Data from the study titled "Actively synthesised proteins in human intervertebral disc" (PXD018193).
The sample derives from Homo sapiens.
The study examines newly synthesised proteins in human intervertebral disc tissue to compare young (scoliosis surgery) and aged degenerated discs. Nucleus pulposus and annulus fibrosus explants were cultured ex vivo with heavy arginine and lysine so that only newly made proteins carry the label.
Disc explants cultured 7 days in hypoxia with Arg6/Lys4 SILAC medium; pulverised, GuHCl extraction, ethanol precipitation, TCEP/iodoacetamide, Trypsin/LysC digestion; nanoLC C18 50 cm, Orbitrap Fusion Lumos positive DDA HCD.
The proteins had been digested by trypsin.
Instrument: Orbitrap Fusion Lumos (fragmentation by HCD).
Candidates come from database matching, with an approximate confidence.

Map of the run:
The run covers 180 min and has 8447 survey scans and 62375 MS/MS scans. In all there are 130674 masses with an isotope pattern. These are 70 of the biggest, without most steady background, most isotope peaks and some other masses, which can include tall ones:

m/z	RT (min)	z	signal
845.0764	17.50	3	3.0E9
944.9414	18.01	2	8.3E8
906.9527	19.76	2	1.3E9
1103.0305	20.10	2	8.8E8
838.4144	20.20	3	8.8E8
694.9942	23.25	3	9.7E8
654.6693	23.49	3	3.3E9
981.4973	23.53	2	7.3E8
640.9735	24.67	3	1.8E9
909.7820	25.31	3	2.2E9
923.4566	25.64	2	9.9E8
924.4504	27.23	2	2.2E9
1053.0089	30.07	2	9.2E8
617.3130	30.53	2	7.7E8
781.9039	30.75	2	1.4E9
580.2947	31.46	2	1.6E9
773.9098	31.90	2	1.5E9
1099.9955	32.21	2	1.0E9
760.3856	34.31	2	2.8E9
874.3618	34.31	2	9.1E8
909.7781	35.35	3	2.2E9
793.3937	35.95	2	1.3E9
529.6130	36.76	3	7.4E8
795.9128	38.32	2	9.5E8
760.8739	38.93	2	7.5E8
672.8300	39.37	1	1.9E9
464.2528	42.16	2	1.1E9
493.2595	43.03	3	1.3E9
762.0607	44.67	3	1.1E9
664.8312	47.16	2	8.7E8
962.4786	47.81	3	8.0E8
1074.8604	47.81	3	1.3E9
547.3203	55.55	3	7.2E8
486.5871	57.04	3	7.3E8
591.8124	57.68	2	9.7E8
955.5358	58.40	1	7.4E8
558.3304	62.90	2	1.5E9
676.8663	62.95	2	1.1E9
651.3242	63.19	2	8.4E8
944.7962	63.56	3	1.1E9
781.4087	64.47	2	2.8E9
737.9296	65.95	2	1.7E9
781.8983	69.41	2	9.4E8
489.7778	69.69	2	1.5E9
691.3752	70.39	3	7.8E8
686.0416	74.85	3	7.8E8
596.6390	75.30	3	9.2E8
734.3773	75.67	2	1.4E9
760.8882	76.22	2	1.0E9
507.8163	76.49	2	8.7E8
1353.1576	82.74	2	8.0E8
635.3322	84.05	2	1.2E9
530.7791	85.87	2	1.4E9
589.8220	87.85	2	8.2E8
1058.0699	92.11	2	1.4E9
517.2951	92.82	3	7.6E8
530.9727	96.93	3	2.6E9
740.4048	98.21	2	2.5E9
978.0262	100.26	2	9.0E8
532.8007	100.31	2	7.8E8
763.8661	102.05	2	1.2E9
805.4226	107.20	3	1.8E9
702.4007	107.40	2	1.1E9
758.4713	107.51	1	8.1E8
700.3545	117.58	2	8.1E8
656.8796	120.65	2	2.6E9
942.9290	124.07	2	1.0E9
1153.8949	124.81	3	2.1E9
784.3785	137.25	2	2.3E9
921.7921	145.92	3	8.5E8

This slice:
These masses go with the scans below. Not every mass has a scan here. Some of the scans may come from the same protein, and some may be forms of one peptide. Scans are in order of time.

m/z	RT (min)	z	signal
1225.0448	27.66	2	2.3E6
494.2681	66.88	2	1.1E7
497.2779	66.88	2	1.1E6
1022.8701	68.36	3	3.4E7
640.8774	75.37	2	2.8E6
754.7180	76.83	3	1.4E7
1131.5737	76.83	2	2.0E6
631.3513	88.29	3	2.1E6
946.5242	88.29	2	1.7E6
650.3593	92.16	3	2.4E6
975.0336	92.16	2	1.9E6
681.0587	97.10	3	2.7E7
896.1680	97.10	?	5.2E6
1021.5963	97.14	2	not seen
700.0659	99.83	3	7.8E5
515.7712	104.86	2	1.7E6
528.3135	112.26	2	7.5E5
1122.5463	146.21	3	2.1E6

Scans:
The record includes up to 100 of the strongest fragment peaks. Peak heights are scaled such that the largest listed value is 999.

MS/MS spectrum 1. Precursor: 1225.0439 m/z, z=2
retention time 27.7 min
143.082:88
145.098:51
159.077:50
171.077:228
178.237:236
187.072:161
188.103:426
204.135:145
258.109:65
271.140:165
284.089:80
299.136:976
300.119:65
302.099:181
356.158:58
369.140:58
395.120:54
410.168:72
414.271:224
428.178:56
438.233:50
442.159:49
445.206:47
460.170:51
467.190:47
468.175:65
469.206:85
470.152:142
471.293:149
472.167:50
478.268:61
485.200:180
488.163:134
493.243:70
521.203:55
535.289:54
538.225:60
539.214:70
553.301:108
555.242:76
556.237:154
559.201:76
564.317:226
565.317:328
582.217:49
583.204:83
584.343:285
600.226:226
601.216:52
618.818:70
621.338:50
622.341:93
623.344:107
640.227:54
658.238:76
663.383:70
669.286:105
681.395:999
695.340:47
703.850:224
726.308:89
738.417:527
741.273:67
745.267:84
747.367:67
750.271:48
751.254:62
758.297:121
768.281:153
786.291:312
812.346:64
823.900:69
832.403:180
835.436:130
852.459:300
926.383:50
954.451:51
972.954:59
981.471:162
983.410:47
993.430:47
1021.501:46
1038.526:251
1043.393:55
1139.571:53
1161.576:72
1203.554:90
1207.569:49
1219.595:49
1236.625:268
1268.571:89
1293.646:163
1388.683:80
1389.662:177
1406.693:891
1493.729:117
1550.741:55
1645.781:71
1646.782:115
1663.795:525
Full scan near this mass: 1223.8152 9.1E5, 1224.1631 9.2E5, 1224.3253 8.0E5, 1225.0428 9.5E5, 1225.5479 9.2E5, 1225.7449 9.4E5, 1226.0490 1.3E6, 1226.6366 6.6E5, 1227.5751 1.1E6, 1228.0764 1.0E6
Interpretation: GEDGEP[+15.9949]GQP[+15.9949]GSP[+15.9949]GPTGENGPP[+15.9949]GPLGK
Confidence: fairly confident, 90%
Not ruled out: none in contention
Peak identities:
m/z 204.135: y2
m/z 414.271: y4
m/z 471.293: y5
m/z 584.343: y6
m/z 681.395: y7
m/z 738.417: y8
m/z 852.459: y9
m/z 1038.526: y11
m/z 1139.571: y12
m/z 1236.625: y13
m/z 618.818: y13++
m/z 1293.646: y14
m/z 1406.693: y15
m/z 703.850: y15++
m/z 1493.729: y16
m/z 747.367: y16++
m/z 1550.741: y17
m/z 1663.795: y18
m/z 832.403: y18++
m/z 981.471: y21++
m/z 187.072: b2
m/z 302.099: b3
m/z 488.163: b5
m/z 601.216: b6
m/z 658.238: b7
m/z 786.291: b8
m/z 1043.393: b11
m/z 835.436: y9-NH3
m/z 1021.501: y11-NH3
m/z 1219.595: y13-NH3
m/z 1388.683: y15-H2O
m/z 1389.662: y15-NH3
m/z 695.340: y15-NH3++
m/z 1645.781: y18-H2O
m/z 1646.782: y18-NH3
m/z 972.954: y21-NH3++
m/z 284.089: b3-H2O
m/z 470.152: b5-H2O
m/z 583.204: b6-H2O
m/z 640.227: b7-H2O
m/z 768.281: b8-H2O
m/z 159.077: a2
m/z 460.170: a5
m/z 758.297: a8
m/z 143.082: internal P[+15.9949]G-CO
m/z 171.077: internal P[+15.9949]G
m/z 258.109: internal P[+15.9949]GS
m/z 299.136: internal P[+15.9949]GQ
m/z 300.119: internal GEP[+15.9949]
m/z 356.158: internal GQP[+15.9949]G
m/z 428.178: internal EP[+15.9949]GQ
m/z 438.233: internal P[+15.9949]GPLG
m/z 469.206: internal P[+15.9949]GQP[+15.9949]G
m/z 478.268: internal PP[+15.9949]GPL
m/z 535.289: internal PP[+15.9949]GPLG
m/z 555.242: internal P[+15.9949]GPTGE
m/z 556.237: internal P[+15.9949]GQP[+15.9949]GS

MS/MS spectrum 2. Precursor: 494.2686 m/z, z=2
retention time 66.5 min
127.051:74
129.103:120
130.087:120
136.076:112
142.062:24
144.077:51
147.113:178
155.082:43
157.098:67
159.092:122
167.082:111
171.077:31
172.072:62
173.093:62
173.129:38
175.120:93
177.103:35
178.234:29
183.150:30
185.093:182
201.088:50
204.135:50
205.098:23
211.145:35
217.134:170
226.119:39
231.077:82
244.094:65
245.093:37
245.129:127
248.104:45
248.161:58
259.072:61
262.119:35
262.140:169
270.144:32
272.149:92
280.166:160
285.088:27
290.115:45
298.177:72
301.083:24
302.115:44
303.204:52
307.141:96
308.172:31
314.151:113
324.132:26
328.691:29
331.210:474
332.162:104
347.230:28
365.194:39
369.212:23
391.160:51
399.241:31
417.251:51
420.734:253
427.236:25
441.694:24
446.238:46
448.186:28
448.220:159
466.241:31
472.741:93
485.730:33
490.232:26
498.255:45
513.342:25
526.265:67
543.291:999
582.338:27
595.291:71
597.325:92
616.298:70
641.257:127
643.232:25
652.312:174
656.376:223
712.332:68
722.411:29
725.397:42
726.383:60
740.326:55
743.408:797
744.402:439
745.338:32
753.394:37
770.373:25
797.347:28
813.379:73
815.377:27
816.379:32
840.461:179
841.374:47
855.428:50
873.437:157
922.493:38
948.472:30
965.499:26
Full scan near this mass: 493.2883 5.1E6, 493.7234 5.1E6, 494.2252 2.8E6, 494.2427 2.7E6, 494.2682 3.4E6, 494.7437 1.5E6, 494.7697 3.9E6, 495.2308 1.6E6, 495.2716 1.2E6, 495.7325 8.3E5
Interpretation: FPSLPDGVR
Confidence: confident, 99%
Not ruled out: none in contention
Peak identities:
m/z 175.120: y1
m/z 331.210: y3
m/z 446.238: y4
m/z 543.291: y5
m/z 272.149: y5++
m/z 656.376: y6
m/z 328.691: y6++
m/z 743.408: y7
m/z 840.461: y8
m/z 420.734: y8++
m/z 245.129: b2
m/z 332.162: b3
m/z 526.265: y5-NH3
m/z 725.397: y7-H2O
m/z 726.383: y7-NH3
m/z 314.151: b3-H2O
m/z 427.236: b4-H2O
m/z 217.134: a2
m/z 129.103: internal GV-CO
m/z 157.098: internal GV
m/z 167.082: internal PS-H2O
m/z 183.150: internal LP-CO
m/z 185.093: internal PS
m/z 211.145: internal LP
m/z 280.166: internal PSL-H2O
m/z 298.177: internal PSL

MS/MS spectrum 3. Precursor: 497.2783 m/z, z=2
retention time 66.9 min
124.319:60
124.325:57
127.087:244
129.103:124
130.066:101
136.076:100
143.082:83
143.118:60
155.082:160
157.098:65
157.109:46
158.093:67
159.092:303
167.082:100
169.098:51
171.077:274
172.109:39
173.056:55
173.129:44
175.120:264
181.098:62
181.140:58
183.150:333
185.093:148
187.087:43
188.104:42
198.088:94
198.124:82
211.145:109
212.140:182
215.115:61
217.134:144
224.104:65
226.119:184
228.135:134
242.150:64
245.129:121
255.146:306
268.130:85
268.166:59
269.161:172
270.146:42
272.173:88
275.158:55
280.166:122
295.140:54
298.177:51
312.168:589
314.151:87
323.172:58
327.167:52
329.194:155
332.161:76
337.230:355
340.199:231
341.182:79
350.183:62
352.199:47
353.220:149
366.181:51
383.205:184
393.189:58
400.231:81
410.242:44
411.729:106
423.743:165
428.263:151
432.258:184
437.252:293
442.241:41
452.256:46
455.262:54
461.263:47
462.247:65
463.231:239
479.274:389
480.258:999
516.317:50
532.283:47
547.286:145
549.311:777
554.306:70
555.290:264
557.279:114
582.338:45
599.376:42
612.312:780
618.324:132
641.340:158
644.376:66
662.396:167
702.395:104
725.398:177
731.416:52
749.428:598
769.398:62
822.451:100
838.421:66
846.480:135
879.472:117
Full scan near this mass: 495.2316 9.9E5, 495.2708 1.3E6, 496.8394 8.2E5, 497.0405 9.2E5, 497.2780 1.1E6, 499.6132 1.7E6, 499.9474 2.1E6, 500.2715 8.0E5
Compared with scan 2, the neutral mass is about 6.02 Da heavier. The peaks in common include that scan's b2 and b3. Moved by the same mass, divided by the ion's charge: scan 2's y1 to 181.140, y3 to 337.230, y4 to 452.256, y5 to 549.311, y5++ to 275.158.
Interpretation: FPSLPDGVR[+6.0201]
Confidence: confident, 99%
Not ruled out: none in contention
Peak identities:
m/z 181.140: y1
m/z 337.230: y3
m/z 452.256: y4
m/z 549.311: y5
m/z 275.158: y5++
m/z 662.396: y6
m/z 749.428: y7
m/z 846.480: y8
m/z 423.743: y8++
m/z 245.129: b2
m/z 332.161: b3
m/z 532.283: y5-NH3
m/z 731.416: y7-H2O
m/z 314.151: b3-H2O
m/z 217.134: a2
m/z 280.166: internal PSL-H2O
m/z 298.177: internal PSL

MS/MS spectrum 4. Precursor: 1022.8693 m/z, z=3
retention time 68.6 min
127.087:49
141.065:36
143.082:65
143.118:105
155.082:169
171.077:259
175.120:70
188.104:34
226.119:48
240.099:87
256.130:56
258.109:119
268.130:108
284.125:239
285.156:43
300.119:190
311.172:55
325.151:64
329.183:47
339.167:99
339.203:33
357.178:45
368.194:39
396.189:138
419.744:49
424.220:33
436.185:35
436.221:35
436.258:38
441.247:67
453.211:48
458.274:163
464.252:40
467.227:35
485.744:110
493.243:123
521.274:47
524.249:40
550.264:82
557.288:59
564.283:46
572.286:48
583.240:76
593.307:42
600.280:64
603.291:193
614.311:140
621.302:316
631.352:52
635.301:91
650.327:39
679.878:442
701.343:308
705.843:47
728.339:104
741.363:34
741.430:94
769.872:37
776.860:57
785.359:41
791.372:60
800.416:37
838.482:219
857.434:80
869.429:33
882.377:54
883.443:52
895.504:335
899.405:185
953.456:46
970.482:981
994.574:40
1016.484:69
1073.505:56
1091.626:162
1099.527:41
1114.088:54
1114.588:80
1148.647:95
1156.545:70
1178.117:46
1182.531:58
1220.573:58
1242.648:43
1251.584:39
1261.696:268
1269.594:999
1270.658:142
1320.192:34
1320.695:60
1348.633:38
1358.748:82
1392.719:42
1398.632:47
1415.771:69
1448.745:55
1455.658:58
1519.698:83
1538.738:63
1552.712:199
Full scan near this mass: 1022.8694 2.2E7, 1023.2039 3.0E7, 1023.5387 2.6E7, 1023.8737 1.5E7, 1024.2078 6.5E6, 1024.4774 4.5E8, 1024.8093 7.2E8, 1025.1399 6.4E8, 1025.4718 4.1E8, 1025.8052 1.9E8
Interpretation: GLP[+15.9949]GSVGQQGRP[+15.9949]GATGQAGPP[+15.9949]GPVGPP[+15.9949]GLP[+15.9949]GLR
Confidence: leaning, 70%
Not ruled out: something else (doubtful, 30%)
Peak identities:
m/z 175.120: y1
m/z 458.274: y4
m/z 741.430: y7
m/z 838.482: y8
m/z 419.744: y8++
m/z 895.504: y9
m/z 994.574: y10
m/z 1091.626: y11
m/z 1148.647: y12
m/z 1261.696: y13
m/z 631.352: y13++
m/z 1358.748: y14
m/z 679.878: y14++
m/z 1415.771: y15
m/z 1114.088: y24++
m/z 1178.117: y25++
m/z 1270.658: y27++
m/z 1320.192: y28++
m/z 1448.745: y31++
m/z 441.247: y4-NH3
m/z 143.118: a2
m/z 226.119: internal AGP
m/z 240.099: internal P[+15.9949]GS-H2O
m/z 258.109: internal P[+15.9949]GS
m/z 268.130: internal GPP[+15.9949]
m/z 285.156: internal VGQ
m/z 311.172: internal GPVG
m/z 325.151: internal GPP[+15.9949]G
m/z 339.167: internal AGPP[+15.9949]
m/z 357.178: internal P[+15.9949]GSV
m/z 424.220: internal P[+15.9949]GPVG
m/z 464.252: internal PP[+15.9949]GPV
m/z 521.274: internal PP[+15.9949]GPVG
m/z 1114.588: y24++ iso1
m/z 1320.695: y28++ iso1

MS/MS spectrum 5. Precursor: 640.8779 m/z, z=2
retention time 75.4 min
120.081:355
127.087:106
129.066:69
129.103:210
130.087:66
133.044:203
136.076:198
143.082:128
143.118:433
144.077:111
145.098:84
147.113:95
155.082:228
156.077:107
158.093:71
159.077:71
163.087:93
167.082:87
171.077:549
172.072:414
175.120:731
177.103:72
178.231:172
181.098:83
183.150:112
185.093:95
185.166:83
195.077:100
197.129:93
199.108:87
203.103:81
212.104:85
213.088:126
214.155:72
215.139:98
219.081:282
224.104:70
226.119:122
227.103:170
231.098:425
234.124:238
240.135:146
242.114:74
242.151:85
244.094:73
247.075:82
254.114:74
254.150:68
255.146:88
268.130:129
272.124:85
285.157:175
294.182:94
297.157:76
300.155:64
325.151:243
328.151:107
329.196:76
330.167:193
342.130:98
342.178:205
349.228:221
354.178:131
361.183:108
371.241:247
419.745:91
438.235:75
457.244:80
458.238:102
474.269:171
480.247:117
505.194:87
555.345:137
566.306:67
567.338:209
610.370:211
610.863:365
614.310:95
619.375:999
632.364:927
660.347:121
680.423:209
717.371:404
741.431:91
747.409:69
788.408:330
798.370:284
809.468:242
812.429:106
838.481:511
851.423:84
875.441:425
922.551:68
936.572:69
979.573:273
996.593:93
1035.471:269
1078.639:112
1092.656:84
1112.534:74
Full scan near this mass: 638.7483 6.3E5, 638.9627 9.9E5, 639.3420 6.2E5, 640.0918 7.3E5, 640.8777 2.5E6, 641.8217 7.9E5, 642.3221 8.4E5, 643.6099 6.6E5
Interpretation: [+43.0058]-QLGLELGRPVR
Confidence: fairly confident, 90%
Not ruled out: none in contention
Peak identities:
m/z 175.120: y1
m/z 371.241: y3
m/z 349.228: y6++
m/z 996.593: y9
m/z 555.345: y10++
m/z 172.072: b1
m/z 285.157: b2
m/z 342.178: b3
m/z 158.093: y1-NH3
m/z 567.338: y5-NH3
m/z 680.423: y6-NH3
m/z 809.468: y7-NH3
m/z 922.551: y8-NH3
m/z 979.573: y9-NH3
m/z 1092.656: y10-NH3
m/z 268.130: b2-NH3
m/z 325.151: b3-NH3
m/z 438.235: b4-NH3
m/z 144.077: a1
m/z 632.364: p-NH3++
m/z 300.155: internal GLE

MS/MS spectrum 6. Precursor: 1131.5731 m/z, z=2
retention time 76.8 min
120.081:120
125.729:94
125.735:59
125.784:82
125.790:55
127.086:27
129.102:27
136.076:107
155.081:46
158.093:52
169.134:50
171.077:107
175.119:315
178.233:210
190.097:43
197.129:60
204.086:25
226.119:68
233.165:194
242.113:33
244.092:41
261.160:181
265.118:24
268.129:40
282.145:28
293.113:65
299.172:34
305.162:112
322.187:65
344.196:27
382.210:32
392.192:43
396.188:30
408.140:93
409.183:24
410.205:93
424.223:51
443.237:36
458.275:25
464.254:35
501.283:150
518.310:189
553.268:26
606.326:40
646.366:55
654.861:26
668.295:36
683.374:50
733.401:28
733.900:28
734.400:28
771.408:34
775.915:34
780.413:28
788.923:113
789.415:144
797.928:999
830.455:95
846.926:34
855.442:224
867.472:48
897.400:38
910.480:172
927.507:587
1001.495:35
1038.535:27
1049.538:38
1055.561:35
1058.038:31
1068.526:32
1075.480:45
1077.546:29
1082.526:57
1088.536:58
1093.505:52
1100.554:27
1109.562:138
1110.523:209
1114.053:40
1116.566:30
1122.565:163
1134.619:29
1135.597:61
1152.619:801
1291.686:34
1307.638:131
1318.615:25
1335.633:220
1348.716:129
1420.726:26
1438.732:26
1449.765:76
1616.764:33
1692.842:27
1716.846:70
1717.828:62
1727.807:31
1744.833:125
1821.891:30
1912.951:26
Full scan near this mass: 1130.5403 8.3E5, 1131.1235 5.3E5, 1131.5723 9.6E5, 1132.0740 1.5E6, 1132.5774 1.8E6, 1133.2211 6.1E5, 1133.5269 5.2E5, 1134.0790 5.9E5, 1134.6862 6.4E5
Interpretation: FLYEDQTGRPQPPSQPVFR
Confidence: confident, 99%
Not ruled out: none in contention
Peak identities:
m/z 175.119: y1
m/z 322.187: y2
m/z 518.310: y4
m/z 646.366: y5
m/z 733.401: y6
m/z 830.455: y7
m/z 927.507: y8
m/z 1055.561: y9
m/z 1152.619: y10
m/z 654.861: y11++
m/z 683.374: y12++
m/z 733.900: y13++
m/z 797.928: y14++
m/z 855.442: y15++
m/z 1001.495: y17++
m/z 1058.038: y18++
m/z 261.160: b2
m/z 424.223: b3
m/z 553.268: b4
m/z 668.295: b5
m/z 897.400: b7
m/z 1110.523: b9
m/z 1335.633: b11
m/z 1616.764: b14
m/z 1744.833: b15
m/z 158.093: y1-NH3
m/z 305.162: y2-NH3
m/z 501.283: y4-NH3
m/z 910.480: y8-NH3
m/z 1038.535: y9-NH3
m/z 1135.597: y10-NH3
m/z 1291.686: y11-NH3
m/z 1348.716: y12-NH3
m/z 1449.765: y13-NH3
m/z 788.923: y14-H2O++
m/z 789.415: y14-NH3++
m/z 1692.842: y15-NH3
m/z 846.926: y15-NH3++
m/z 1821.891: y16-NH3
m/z 1093.505: b9-NH3
m/z 1318.615: b11-NH3
m/z 1727.807: b15-NH3
m/z 233.165: a2
m/z 1082.526: a9
m/z 1307.638: a11
m/z 1716.846: a15
m/z 1122.565: p-H2O++
m/z 169.134: internal PV-CO
m/z 197.129: internal PV
m/z 226.119: internal PQ
m/z 244.092: internal DQ
m/z 265.118: internal YE-CO
m/z 282.145: internal PPS
m/z 293.113: internal YE
m/z 344.196: internal PVF
m/z 408.140: internal YED
m/z 410.205: internal QPPS
m/z 443.237: internal QTGR
m/z 606.326: internal PPSQPV
m/z 120.081: immonium F
m/z 136.076: immonium Y
m/z 734.400: y13++ iso1

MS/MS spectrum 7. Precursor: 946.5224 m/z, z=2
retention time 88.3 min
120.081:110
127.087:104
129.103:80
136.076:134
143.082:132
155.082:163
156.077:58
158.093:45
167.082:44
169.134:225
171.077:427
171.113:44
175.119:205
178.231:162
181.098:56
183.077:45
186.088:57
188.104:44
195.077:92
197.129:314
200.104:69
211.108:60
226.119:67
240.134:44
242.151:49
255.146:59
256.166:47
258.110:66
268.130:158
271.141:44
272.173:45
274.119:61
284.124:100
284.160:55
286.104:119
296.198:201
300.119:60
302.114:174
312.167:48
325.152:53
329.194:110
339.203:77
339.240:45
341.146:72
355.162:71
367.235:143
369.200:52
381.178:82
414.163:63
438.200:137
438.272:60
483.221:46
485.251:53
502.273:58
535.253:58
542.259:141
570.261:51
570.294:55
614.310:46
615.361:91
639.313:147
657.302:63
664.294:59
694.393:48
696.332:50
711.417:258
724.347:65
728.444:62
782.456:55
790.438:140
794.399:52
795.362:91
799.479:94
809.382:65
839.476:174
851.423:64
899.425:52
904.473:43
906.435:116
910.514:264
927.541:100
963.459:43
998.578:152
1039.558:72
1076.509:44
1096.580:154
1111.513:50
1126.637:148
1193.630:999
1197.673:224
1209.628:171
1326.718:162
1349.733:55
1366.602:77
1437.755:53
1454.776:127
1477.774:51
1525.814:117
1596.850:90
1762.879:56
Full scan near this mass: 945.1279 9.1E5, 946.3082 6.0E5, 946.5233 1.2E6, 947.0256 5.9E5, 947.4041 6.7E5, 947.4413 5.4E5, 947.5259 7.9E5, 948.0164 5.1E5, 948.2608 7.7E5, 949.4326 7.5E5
Interpretation: PVVAAQEAQAQAILQQAR
Confidence: confident, 99%
Not ruled out: none in contention
Peak identities:
m/z 175.119: y1
m/z 502.273: y4
m/z 615.361: y5
m/z 728.444: y6
m/z 799.479: y7
m/z 927.541: y8
m/z 998.578: y9
m/z 1126.637: y10
m/z 1197.673: y11
m/z 1326.718: y12
m/z 1454.776: y13
m/z 1525.814: y14
m/z 1596.850: y15
m/z 197.129: b2
m/z 296.198: b3
m/z 367.235: b4
m/z 438.272: b5
m/z 158.093: y1-NH3
m/z 485.251: y4-NH3
m/z 711.417: y6-NH3
m/z 782.456: y7-NH3
m/z 910.514: y8-NH3
m/z 1437.755: y13-NH3
m/z 169.134: a2
m/z 339.240: a4
m/z 242.151: internal VAA
m/z 271.141: internal AAQ

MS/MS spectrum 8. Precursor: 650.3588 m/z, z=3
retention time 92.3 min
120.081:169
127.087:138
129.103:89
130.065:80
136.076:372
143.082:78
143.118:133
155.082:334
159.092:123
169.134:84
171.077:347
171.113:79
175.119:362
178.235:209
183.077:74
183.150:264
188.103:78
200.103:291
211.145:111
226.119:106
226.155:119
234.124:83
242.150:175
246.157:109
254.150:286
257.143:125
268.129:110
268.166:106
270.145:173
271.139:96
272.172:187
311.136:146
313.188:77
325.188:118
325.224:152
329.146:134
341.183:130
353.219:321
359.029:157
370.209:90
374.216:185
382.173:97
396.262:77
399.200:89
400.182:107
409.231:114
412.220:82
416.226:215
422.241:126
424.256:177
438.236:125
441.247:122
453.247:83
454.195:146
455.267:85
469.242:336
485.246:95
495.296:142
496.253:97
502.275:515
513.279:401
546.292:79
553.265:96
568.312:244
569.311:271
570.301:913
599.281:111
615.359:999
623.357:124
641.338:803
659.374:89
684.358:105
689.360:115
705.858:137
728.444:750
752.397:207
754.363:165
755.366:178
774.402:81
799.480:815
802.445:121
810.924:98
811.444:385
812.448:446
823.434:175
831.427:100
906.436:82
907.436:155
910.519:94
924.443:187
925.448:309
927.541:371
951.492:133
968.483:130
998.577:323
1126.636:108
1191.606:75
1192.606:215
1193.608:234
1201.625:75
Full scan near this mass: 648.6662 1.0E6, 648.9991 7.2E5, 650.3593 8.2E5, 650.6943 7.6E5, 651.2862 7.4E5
Relative to scan 7, this peptide measures about 57.02 Da heavier. The peaks in common include that scan's y1, y4, y5, y6, y7, y8, y9 and y10. Shifted by that mass: that scan's b2 to 254.150 (b3 here), b3 to 353.219 (b4 here), b4 to 424.256 (b5 here), b5 to 495.296 (b6 here).
Interpretation: GPVVAAQEAQAQAILQQAR
Confidence: confident, 99%
Not ruled out: none in contention
Peak identities:
m/z 175.119: y1
m/z 246.157: y2
m/z 374.216: y3
m/z 502.275: y4
m/z 615.359: y5
m/z 728.444: y6
m/z 799.480: y7
m/z 927.541: y8
m/z 998.577: y9
m/z 1126.636: y10
m/z 155.082: b2
m/z 254.150: b3
m/z 353.219: b4
m/z 424.256: b5
m/z 495.296: b6
m/z 623.357: b7
m/z 752.397: b8
m/z 823.434: b9
m/z 951.492: b10
m/z 485.246: y4-NH3
m/z 910.519: y8-NH3
m/z 127.087: a2
m/z 226.155: a3
m/z 325.224: a4
m/z 396.262: a5
m/z 242.150: internal VAA
m/z 271.139: internal AAQ
m/z 311.136: internal AQE-H2O
m/z 313.188: internal QAI
m/z 329.146: internal AQE
m/z 370.209: internal LQQ
m/z 399.200: internal AQAQ
m/z 400.182: internal AAQE
m/z 441.247: internal LQQA

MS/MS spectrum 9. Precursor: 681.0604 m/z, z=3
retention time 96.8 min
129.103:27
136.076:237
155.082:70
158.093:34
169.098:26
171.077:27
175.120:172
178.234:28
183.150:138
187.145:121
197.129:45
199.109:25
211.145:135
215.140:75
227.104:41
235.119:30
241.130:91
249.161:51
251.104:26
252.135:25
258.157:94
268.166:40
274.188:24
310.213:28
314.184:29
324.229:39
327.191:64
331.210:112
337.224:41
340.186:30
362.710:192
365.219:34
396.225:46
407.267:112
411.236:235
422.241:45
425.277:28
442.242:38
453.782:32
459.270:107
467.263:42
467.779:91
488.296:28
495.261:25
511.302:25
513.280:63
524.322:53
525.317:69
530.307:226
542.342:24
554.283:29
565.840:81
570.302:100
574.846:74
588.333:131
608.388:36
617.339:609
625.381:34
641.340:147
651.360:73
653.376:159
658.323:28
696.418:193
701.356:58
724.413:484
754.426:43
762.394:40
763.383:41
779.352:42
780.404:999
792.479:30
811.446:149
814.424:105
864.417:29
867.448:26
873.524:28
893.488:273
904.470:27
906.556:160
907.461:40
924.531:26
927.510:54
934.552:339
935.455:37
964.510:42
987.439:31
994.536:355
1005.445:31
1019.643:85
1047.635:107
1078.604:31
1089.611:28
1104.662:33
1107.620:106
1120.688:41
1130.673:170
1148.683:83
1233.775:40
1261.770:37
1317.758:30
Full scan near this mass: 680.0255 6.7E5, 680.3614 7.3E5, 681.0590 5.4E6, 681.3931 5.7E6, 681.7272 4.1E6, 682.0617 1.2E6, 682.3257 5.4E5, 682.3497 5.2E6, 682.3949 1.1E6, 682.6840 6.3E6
Interpretation: TRPGLQAPLLTLYSAQGVR
Confidence: confident, 99%
Not ruled out: none in contention
Peak identities:
m/z 175.120: y1
m/z 274.188: y2
m/z 331.210: y3
m/z 459.270: y4
m/z 530.307: y5
m/z 617.339: y6
m/z 780.404: y7
m/z 893.488: y8
m/z 994.536: y9
m/z 1107.620: y10
m/z 1317.758: y12
m/z 258.157: b2
m/z 525.317: b5
m/z 653.376: b6
m/z 327.191: b6++
m/z 724.413: b7
m/z 362.710: b7++
m/z 411.236: b8++
m/z 934.552: b9
m/z 467.779: b9++
m/z 1047.635: b10
m/z 524.322: b10++
m/z 1148.683: b11
m/z 574.846: b11++
m/z 1261.770: b12
m/z 158.093: y1-NH3
m/z 314.184: y3-NH3
m/z 442.242: y4-NH3
m/z 513.280: y5-NH3
m/z 762.394: y7-H2O
m/z 763.383: y7-NH3
m/z 1089.611: y10-H2O
m/z 241.130: b2-NH3
m/z 1130.673: b11-H2O
m/z 565.840: b11-H2O++
m/z 625.381: a6
m/z 696.418: a7
m/z 906.556: a9
m/z 1019.643: a10
m/z 1120.688: a11
m/z 1233.775: a12
m/z 155.082: internal PG
m/z 169.098: internal AP
m/z 183.150: internal PL-CO
m/z 187.145: internal LT-CO
m/z 197.129: internal LT-H2O
m/z 211.145: internal PL
m/z 215.140: internal LT
m/z 251.104: internal YS
m/z 268.166: internal PGL
m/z 324.229: internal PLL
m/z 396.225: internal PGLQ
m/z 425.277: internal PLLT
m/z 467.263: internal PGLQA
m/z 136.076: immonium Y

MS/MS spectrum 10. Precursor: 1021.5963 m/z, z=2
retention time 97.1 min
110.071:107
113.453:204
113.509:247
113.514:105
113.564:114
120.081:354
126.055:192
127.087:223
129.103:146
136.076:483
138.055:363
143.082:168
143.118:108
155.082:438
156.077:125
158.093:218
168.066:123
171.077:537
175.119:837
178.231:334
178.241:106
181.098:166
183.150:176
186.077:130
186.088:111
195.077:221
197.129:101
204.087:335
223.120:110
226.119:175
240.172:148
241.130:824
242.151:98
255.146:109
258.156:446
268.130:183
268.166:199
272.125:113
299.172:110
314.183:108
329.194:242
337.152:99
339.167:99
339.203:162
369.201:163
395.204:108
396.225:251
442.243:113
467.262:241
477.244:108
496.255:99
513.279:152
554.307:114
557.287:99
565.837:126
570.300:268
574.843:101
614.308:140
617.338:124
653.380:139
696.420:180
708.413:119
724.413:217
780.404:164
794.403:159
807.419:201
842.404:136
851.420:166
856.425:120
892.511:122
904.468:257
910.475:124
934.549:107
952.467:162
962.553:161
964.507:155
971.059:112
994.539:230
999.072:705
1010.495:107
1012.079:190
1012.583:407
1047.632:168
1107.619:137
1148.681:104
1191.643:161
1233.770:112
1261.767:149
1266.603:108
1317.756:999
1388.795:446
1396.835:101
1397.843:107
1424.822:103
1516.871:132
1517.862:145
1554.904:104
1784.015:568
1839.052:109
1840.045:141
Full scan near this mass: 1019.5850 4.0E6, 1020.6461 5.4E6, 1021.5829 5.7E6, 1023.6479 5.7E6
Interpretation: TRPGLQAPLLTLYSAQGVR picked at isotope +1
Confidence: fairly confident, 90%
Not ruled out: none in contention
Peak identities:
m/z 175.119: y1
m/z 617.338: y6
m/z 780.404: y7
m/z 994.539: y9
m/z 1107.619: y10
m/z 554.307: y10++
m/z 1317.756: y12
m/z 1388.795: y13
m/z 1784.015: y17
m/z 892.511: y17++
m/z 258.156: b2
m/z 653.380: b6
m/z 724.413: b7
m/z 934.549: b9
m/z 1047.632: b10
m/z 1148.681: b11
m/z 574.843: b11++
m/z 1261.767: b12
m/z 1424.822: b13
m/z 158.093: y1-NH3
m/z 314.183: y3-NH3
m/z 442.243: y4-NH3
m/z 513.279: y5-NH3
m/z 241.130: b2-NH3
m/z 395.204: b4-NH3
m/z 565.837: b11-H2O++
m/z 696.420: a7
m/z 1233.770: a12
m/z 1396.835: a13
m/z 1012.079: p-H2O++
m/z 268.166: internal PGL
m/z 299.172: internal GLQ
m/z 396.225: internal PGLQ
m/z 467.262: internal PGLQA
m/z 136.076: immonium Y
m/z 1012.583: p-H2O++ iso1
m/z 1397.843: a13 iso1

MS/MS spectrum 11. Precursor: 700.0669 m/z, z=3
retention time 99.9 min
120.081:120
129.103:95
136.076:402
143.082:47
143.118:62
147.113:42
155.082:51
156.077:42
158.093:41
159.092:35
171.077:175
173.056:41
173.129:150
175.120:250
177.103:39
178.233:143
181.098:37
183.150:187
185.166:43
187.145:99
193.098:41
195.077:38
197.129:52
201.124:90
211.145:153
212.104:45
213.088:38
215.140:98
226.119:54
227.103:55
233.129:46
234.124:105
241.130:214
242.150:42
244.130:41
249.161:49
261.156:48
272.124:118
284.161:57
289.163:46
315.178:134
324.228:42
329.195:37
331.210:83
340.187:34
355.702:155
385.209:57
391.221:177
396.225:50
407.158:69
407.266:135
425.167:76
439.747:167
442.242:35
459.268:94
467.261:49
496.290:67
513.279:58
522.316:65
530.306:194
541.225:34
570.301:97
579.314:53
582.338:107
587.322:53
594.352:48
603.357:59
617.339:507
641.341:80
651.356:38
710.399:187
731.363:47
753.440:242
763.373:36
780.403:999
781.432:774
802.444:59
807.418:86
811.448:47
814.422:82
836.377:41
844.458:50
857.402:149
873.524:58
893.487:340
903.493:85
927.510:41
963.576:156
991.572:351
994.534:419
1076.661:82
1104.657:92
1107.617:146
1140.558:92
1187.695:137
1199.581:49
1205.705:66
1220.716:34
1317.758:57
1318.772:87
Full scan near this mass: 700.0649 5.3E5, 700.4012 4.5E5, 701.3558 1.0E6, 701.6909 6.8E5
Interpretation: [+57.0215]-TRPGLQAPLLTLYSAQGVR
Confidence: doubtful, 25%
Not ruled out: something else (leaning, 75%)
Peak identities:
m/z 175.120: y1
m/z 331.210: y3
m/z 459.268: y4
m/z 530.306: y5
m/z 617.339: y6
m/z 780.403: y7
m/z 893.487: y8
m/z 994.534: y9
m/z 1107.617: y10
m/z 1317.758: y12
m/z 315.178: b2
m/z 158.093: b2++
m/z 582.338: b5
m/z 710.399: b6
m/z 355.702: b6++
m/z 781.432: b7
m/z 391.221: b7++
m/z 439.747: b8++
m/z 991.572: b9
m/z 496.290: b9++
m/z 1104.657: b10
m/z 1205.705: b11
m/z 603.357: b11++
m/z 442.242: y4-NH3
m/z 513.279: y5-NH3
m/z 763.373: y7-NH3
m/z 1187.695: b11-H2O
m/z 594.352: b11-H2O++
m/z 753.440: a7
m/z 963.576: a9
m/z 1076.661: a10
m/z 155.082: internal PG
m/z 183.150: internal PL-CO
m/z 187.145: internal LT-CO
m/z 197.129: internal LT-H2O
m/z 211.145: internal PL
m/z 215.140: internal LT
m/z 242.150: internal LQ
m/z 324.228: internal PLL
m/z 396.225: internal PGLQ
m/z 467.261: internal PGLQA
m/z 136.076: immonium Y
m/z 1318.772: y12 iso1

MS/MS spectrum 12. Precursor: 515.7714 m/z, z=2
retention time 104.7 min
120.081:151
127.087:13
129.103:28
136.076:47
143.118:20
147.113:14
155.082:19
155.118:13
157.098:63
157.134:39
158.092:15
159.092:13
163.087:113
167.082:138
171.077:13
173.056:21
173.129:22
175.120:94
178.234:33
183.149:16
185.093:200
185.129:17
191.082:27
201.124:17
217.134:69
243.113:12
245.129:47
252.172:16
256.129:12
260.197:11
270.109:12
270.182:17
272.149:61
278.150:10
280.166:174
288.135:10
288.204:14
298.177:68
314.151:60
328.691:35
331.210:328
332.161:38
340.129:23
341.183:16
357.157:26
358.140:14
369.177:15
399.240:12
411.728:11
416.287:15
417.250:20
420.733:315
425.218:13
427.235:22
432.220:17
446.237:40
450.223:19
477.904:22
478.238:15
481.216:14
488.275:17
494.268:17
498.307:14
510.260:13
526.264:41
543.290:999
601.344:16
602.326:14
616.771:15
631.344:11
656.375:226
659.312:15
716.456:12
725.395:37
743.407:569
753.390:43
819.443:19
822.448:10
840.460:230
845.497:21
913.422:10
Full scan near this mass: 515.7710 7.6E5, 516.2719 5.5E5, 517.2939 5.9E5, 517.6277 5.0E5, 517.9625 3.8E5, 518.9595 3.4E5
Against scan 2, this peptide measures about 43.01 Da heavier. Recurring here: that scan's y4, y5, y5++, y6, y6++, y7, y8 and y8++. Shifted by that mass: that scan's b2 to 288.135.
Interpretation: [+43.0058]-FPSLPDGVR
Confidence: fairly confident, 85%
Not ruled out: something else (doubtful, 15%)
Peak identities:
m/z 175.120: y1
m/z 331.210: y3
m/z 446.237: y4
m/z 543.290: y5
m/z 272.149: y5++
m/z 656.375: y6
m/z 328.691: y6++
m/z 743.407: y7
m/z 840.460: y8
m/z 420.733: y8++
m/z 191.082: b1
m/z 288.135: b2
m/z 158.092: y1-NH3
m/z 526.264: y5-NH3
m/z 725.395: y7-H2O
m/z 822.448: y8-H2O
m/z 411.728: y8-H2O++
m/z 357.157: b3-H2O
m/z 163.087: a1
m/z 129.103: internal GV-CO
m/z 157.098: internal GV
m/z 167.082: internal PS-H2O
m/z 173.056: internal DG
m/z 173.129: internal SL-CO
m/z 185.093: internal PS
m/z 201.124: internal SL
m/z 270.109: internal PDG
m/z 280.166: internal PSL-H2O
m/z 298.177: internal PSL
m/z 369.177: internal PDGV
m/z 510.260: internal PSLPD
m/z 120.081: immonium F

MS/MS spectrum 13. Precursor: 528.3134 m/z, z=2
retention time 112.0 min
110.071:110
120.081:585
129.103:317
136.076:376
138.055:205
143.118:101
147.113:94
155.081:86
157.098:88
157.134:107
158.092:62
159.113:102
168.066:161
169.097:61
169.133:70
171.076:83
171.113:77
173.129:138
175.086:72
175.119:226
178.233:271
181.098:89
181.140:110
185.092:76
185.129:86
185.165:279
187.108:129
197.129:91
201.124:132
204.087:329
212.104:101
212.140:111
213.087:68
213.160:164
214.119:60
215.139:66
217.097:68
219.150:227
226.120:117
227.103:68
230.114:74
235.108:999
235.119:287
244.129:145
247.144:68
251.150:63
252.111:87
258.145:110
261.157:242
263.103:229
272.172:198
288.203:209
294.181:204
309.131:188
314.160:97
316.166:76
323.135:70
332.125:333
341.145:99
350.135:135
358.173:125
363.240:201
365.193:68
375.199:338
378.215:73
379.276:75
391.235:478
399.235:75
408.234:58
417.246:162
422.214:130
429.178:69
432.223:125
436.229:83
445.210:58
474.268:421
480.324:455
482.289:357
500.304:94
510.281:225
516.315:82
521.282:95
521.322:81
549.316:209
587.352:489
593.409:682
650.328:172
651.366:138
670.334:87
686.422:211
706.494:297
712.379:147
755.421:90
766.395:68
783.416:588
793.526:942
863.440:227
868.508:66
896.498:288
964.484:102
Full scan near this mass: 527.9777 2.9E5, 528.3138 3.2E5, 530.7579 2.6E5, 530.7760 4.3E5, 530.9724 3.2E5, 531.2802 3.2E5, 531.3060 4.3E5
Interpretation: DFSLLTVVR[+6.0201]
Confidence: confident, 99%
Not ruled out: none in contention
Peak identities:
m/z 181.140: y1
m/z 379.276: y3
m/z 480.324: y4
m/z 593.409: y5
m/z 706.494: y6
m/z 793.526: y7
m/z 263.103: b2
m/z 350.135: b3
m/z 288.203: y5-H2O++
m/z 332.125: b3-H2O
m/z 445.210: b4-H2O
m/z 235.108: a2
m/z 120.081: immonium F

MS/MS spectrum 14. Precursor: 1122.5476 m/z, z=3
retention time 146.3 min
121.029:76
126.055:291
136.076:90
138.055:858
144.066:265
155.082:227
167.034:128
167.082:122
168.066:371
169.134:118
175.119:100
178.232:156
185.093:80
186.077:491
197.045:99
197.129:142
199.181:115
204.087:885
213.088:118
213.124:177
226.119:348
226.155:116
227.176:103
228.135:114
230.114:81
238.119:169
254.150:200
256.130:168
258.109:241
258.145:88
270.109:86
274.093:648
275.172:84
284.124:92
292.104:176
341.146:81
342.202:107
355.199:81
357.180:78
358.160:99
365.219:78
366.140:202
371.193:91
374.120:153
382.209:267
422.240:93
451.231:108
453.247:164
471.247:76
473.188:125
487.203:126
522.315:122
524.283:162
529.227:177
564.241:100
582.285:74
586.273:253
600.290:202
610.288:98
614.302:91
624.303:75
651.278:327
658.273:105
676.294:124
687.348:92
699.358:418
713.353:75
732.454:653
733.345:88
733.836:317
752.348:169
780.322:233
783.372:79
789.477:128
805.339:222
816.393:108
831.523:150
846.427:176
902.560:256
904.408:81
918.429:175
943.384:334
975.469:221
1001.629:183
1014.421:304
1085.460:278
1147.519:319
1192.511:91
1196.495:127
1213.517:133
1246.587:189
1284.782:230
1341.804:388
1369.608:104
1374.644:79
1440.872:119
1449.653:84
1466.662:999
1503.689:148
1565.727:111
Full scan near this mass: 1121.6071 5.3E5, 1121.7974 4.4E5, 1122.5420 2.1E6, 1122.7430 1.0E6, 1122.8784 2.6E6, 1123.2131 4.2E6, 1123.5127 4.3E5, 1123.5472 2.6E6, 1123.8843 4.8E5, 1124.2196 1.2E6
Interpretation: ILDEEVFEGDVQELAIVPGVQAAYESC[+57.0215]EQK
Confidence: confident, 99%
Not ruled out: none in contention
Peak identities:
m/z 275.172: y2
m/z 564.241: y4
m/z 651.278: y5
m/z 780.322: y6
m/z 943.384: y7
m/z 1014.421: y8
m/z 1085.460: y9
m/z 1213.517: y10
m/z 1369.608: y12
m/z 1466.662: y13
m/z 733.836: y13++
m/z 1565.727: y14
m/z 783.372: y14++
m/z 227.176: b2
m/z 342.202: b3
m/z 471.247: b4
m/z 600.290: b5
m/z 699.358: b6
m/z 846.427: b7
m/z 975.469: b8
m/z 1147.519: b10
m/z 1246.587: b11
m/z 1374.644: b12
m/z 1503.689: b13
m/z 258.145: y2-NH3
m/z 1196.495: y10-NH3
m/z 199.181: a2
m/z 254.150: internal VPG
m/z 357.180: internal VQE
m/z 358.160: internal LDE
m/z 371.193: internal QEL
m/z 374.120: internal DEE
m/z 382.209: internal PGVQ
m/z 453.247: internal PGVQA
m/z 473.188: internal DEEV
m/z 487.203: internal LDEE
m/z 524.283: internal PGVQAA
m/z 136.076: immonium Y

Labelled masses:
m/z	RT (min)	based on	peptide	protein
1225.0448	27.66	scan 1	GEDGEP[+15.9949]GQP[+15.9949]GSP[+15.9949]GPTGENGPP[+15.9949]GPLGK	COL11A2
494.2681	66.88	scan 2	FPSLPDGVR	COL11A2
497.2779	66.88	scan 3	FPSLPDGVR[+6.0201]	COL11A2
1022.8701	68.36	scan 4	GLP[+15.9949]GSVGQQGRP[+15.9949]GATGQAGPP[+15.9949]GPVGPP[+15.9949]GLP[+15.9949]GLR (uncertain)	COL11A2, if the peptide is right
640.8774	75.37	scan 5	[+43.0058]-QLGLELGRPVR	COL11A2
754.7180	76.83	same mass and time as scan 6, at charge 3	FLYEDQTGRPQPPSQPVFR	COL11A2
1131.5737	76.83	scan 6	FLYEDQTGRPQPPSQPVFR	COL11A2
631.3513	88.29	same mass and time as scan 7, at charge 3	PVVAAQEAQAQAILQQAR	COL11A2
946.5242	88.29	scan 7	PVVAAQEAQAQAILQQAR	COL11A2
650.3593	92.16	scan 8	GPVVAAQEAQAQAILQQAR	COL11A2
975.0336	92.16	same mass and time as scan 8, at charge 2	GPVVAAQEAQAQAILQQAR	COL11A2
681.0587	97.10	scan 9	TRPGLQAPLLTLYSAQGVR	COL11A2
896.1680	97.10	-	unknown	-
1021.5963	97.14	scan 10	TRPGLQAPLLTLYSAQGVR picked at isotope +1	COL11A2
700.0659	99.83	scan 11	[+57.0215]-TRPGLQAPLLTLYSAQGVR (only a guess)	COL11A2, if the peptide is right
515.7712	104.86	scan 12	[+43.0058]-FPSLPDGVR	COL11A2
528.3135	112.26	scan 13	DFSLLTVVR[+6.0201]	COL11A2
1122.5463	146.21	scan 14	ILDEEVFEGDVQELAIVPGVQAAYESC[+57.0215]EQK	COL11A2

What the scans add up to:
- Scans 1, 2, 3, 5, 6, 7, 8, 9, 10, 12, 13 and 14: 9 peptides of Collagen alpha-2(XI) chain (COL11A2, P13942). These scans cover residues 40-48, 83-140, 195-224, 464-482 and 1294-1319 of its 1736 residues. Scans 4 and 11 may belong here too.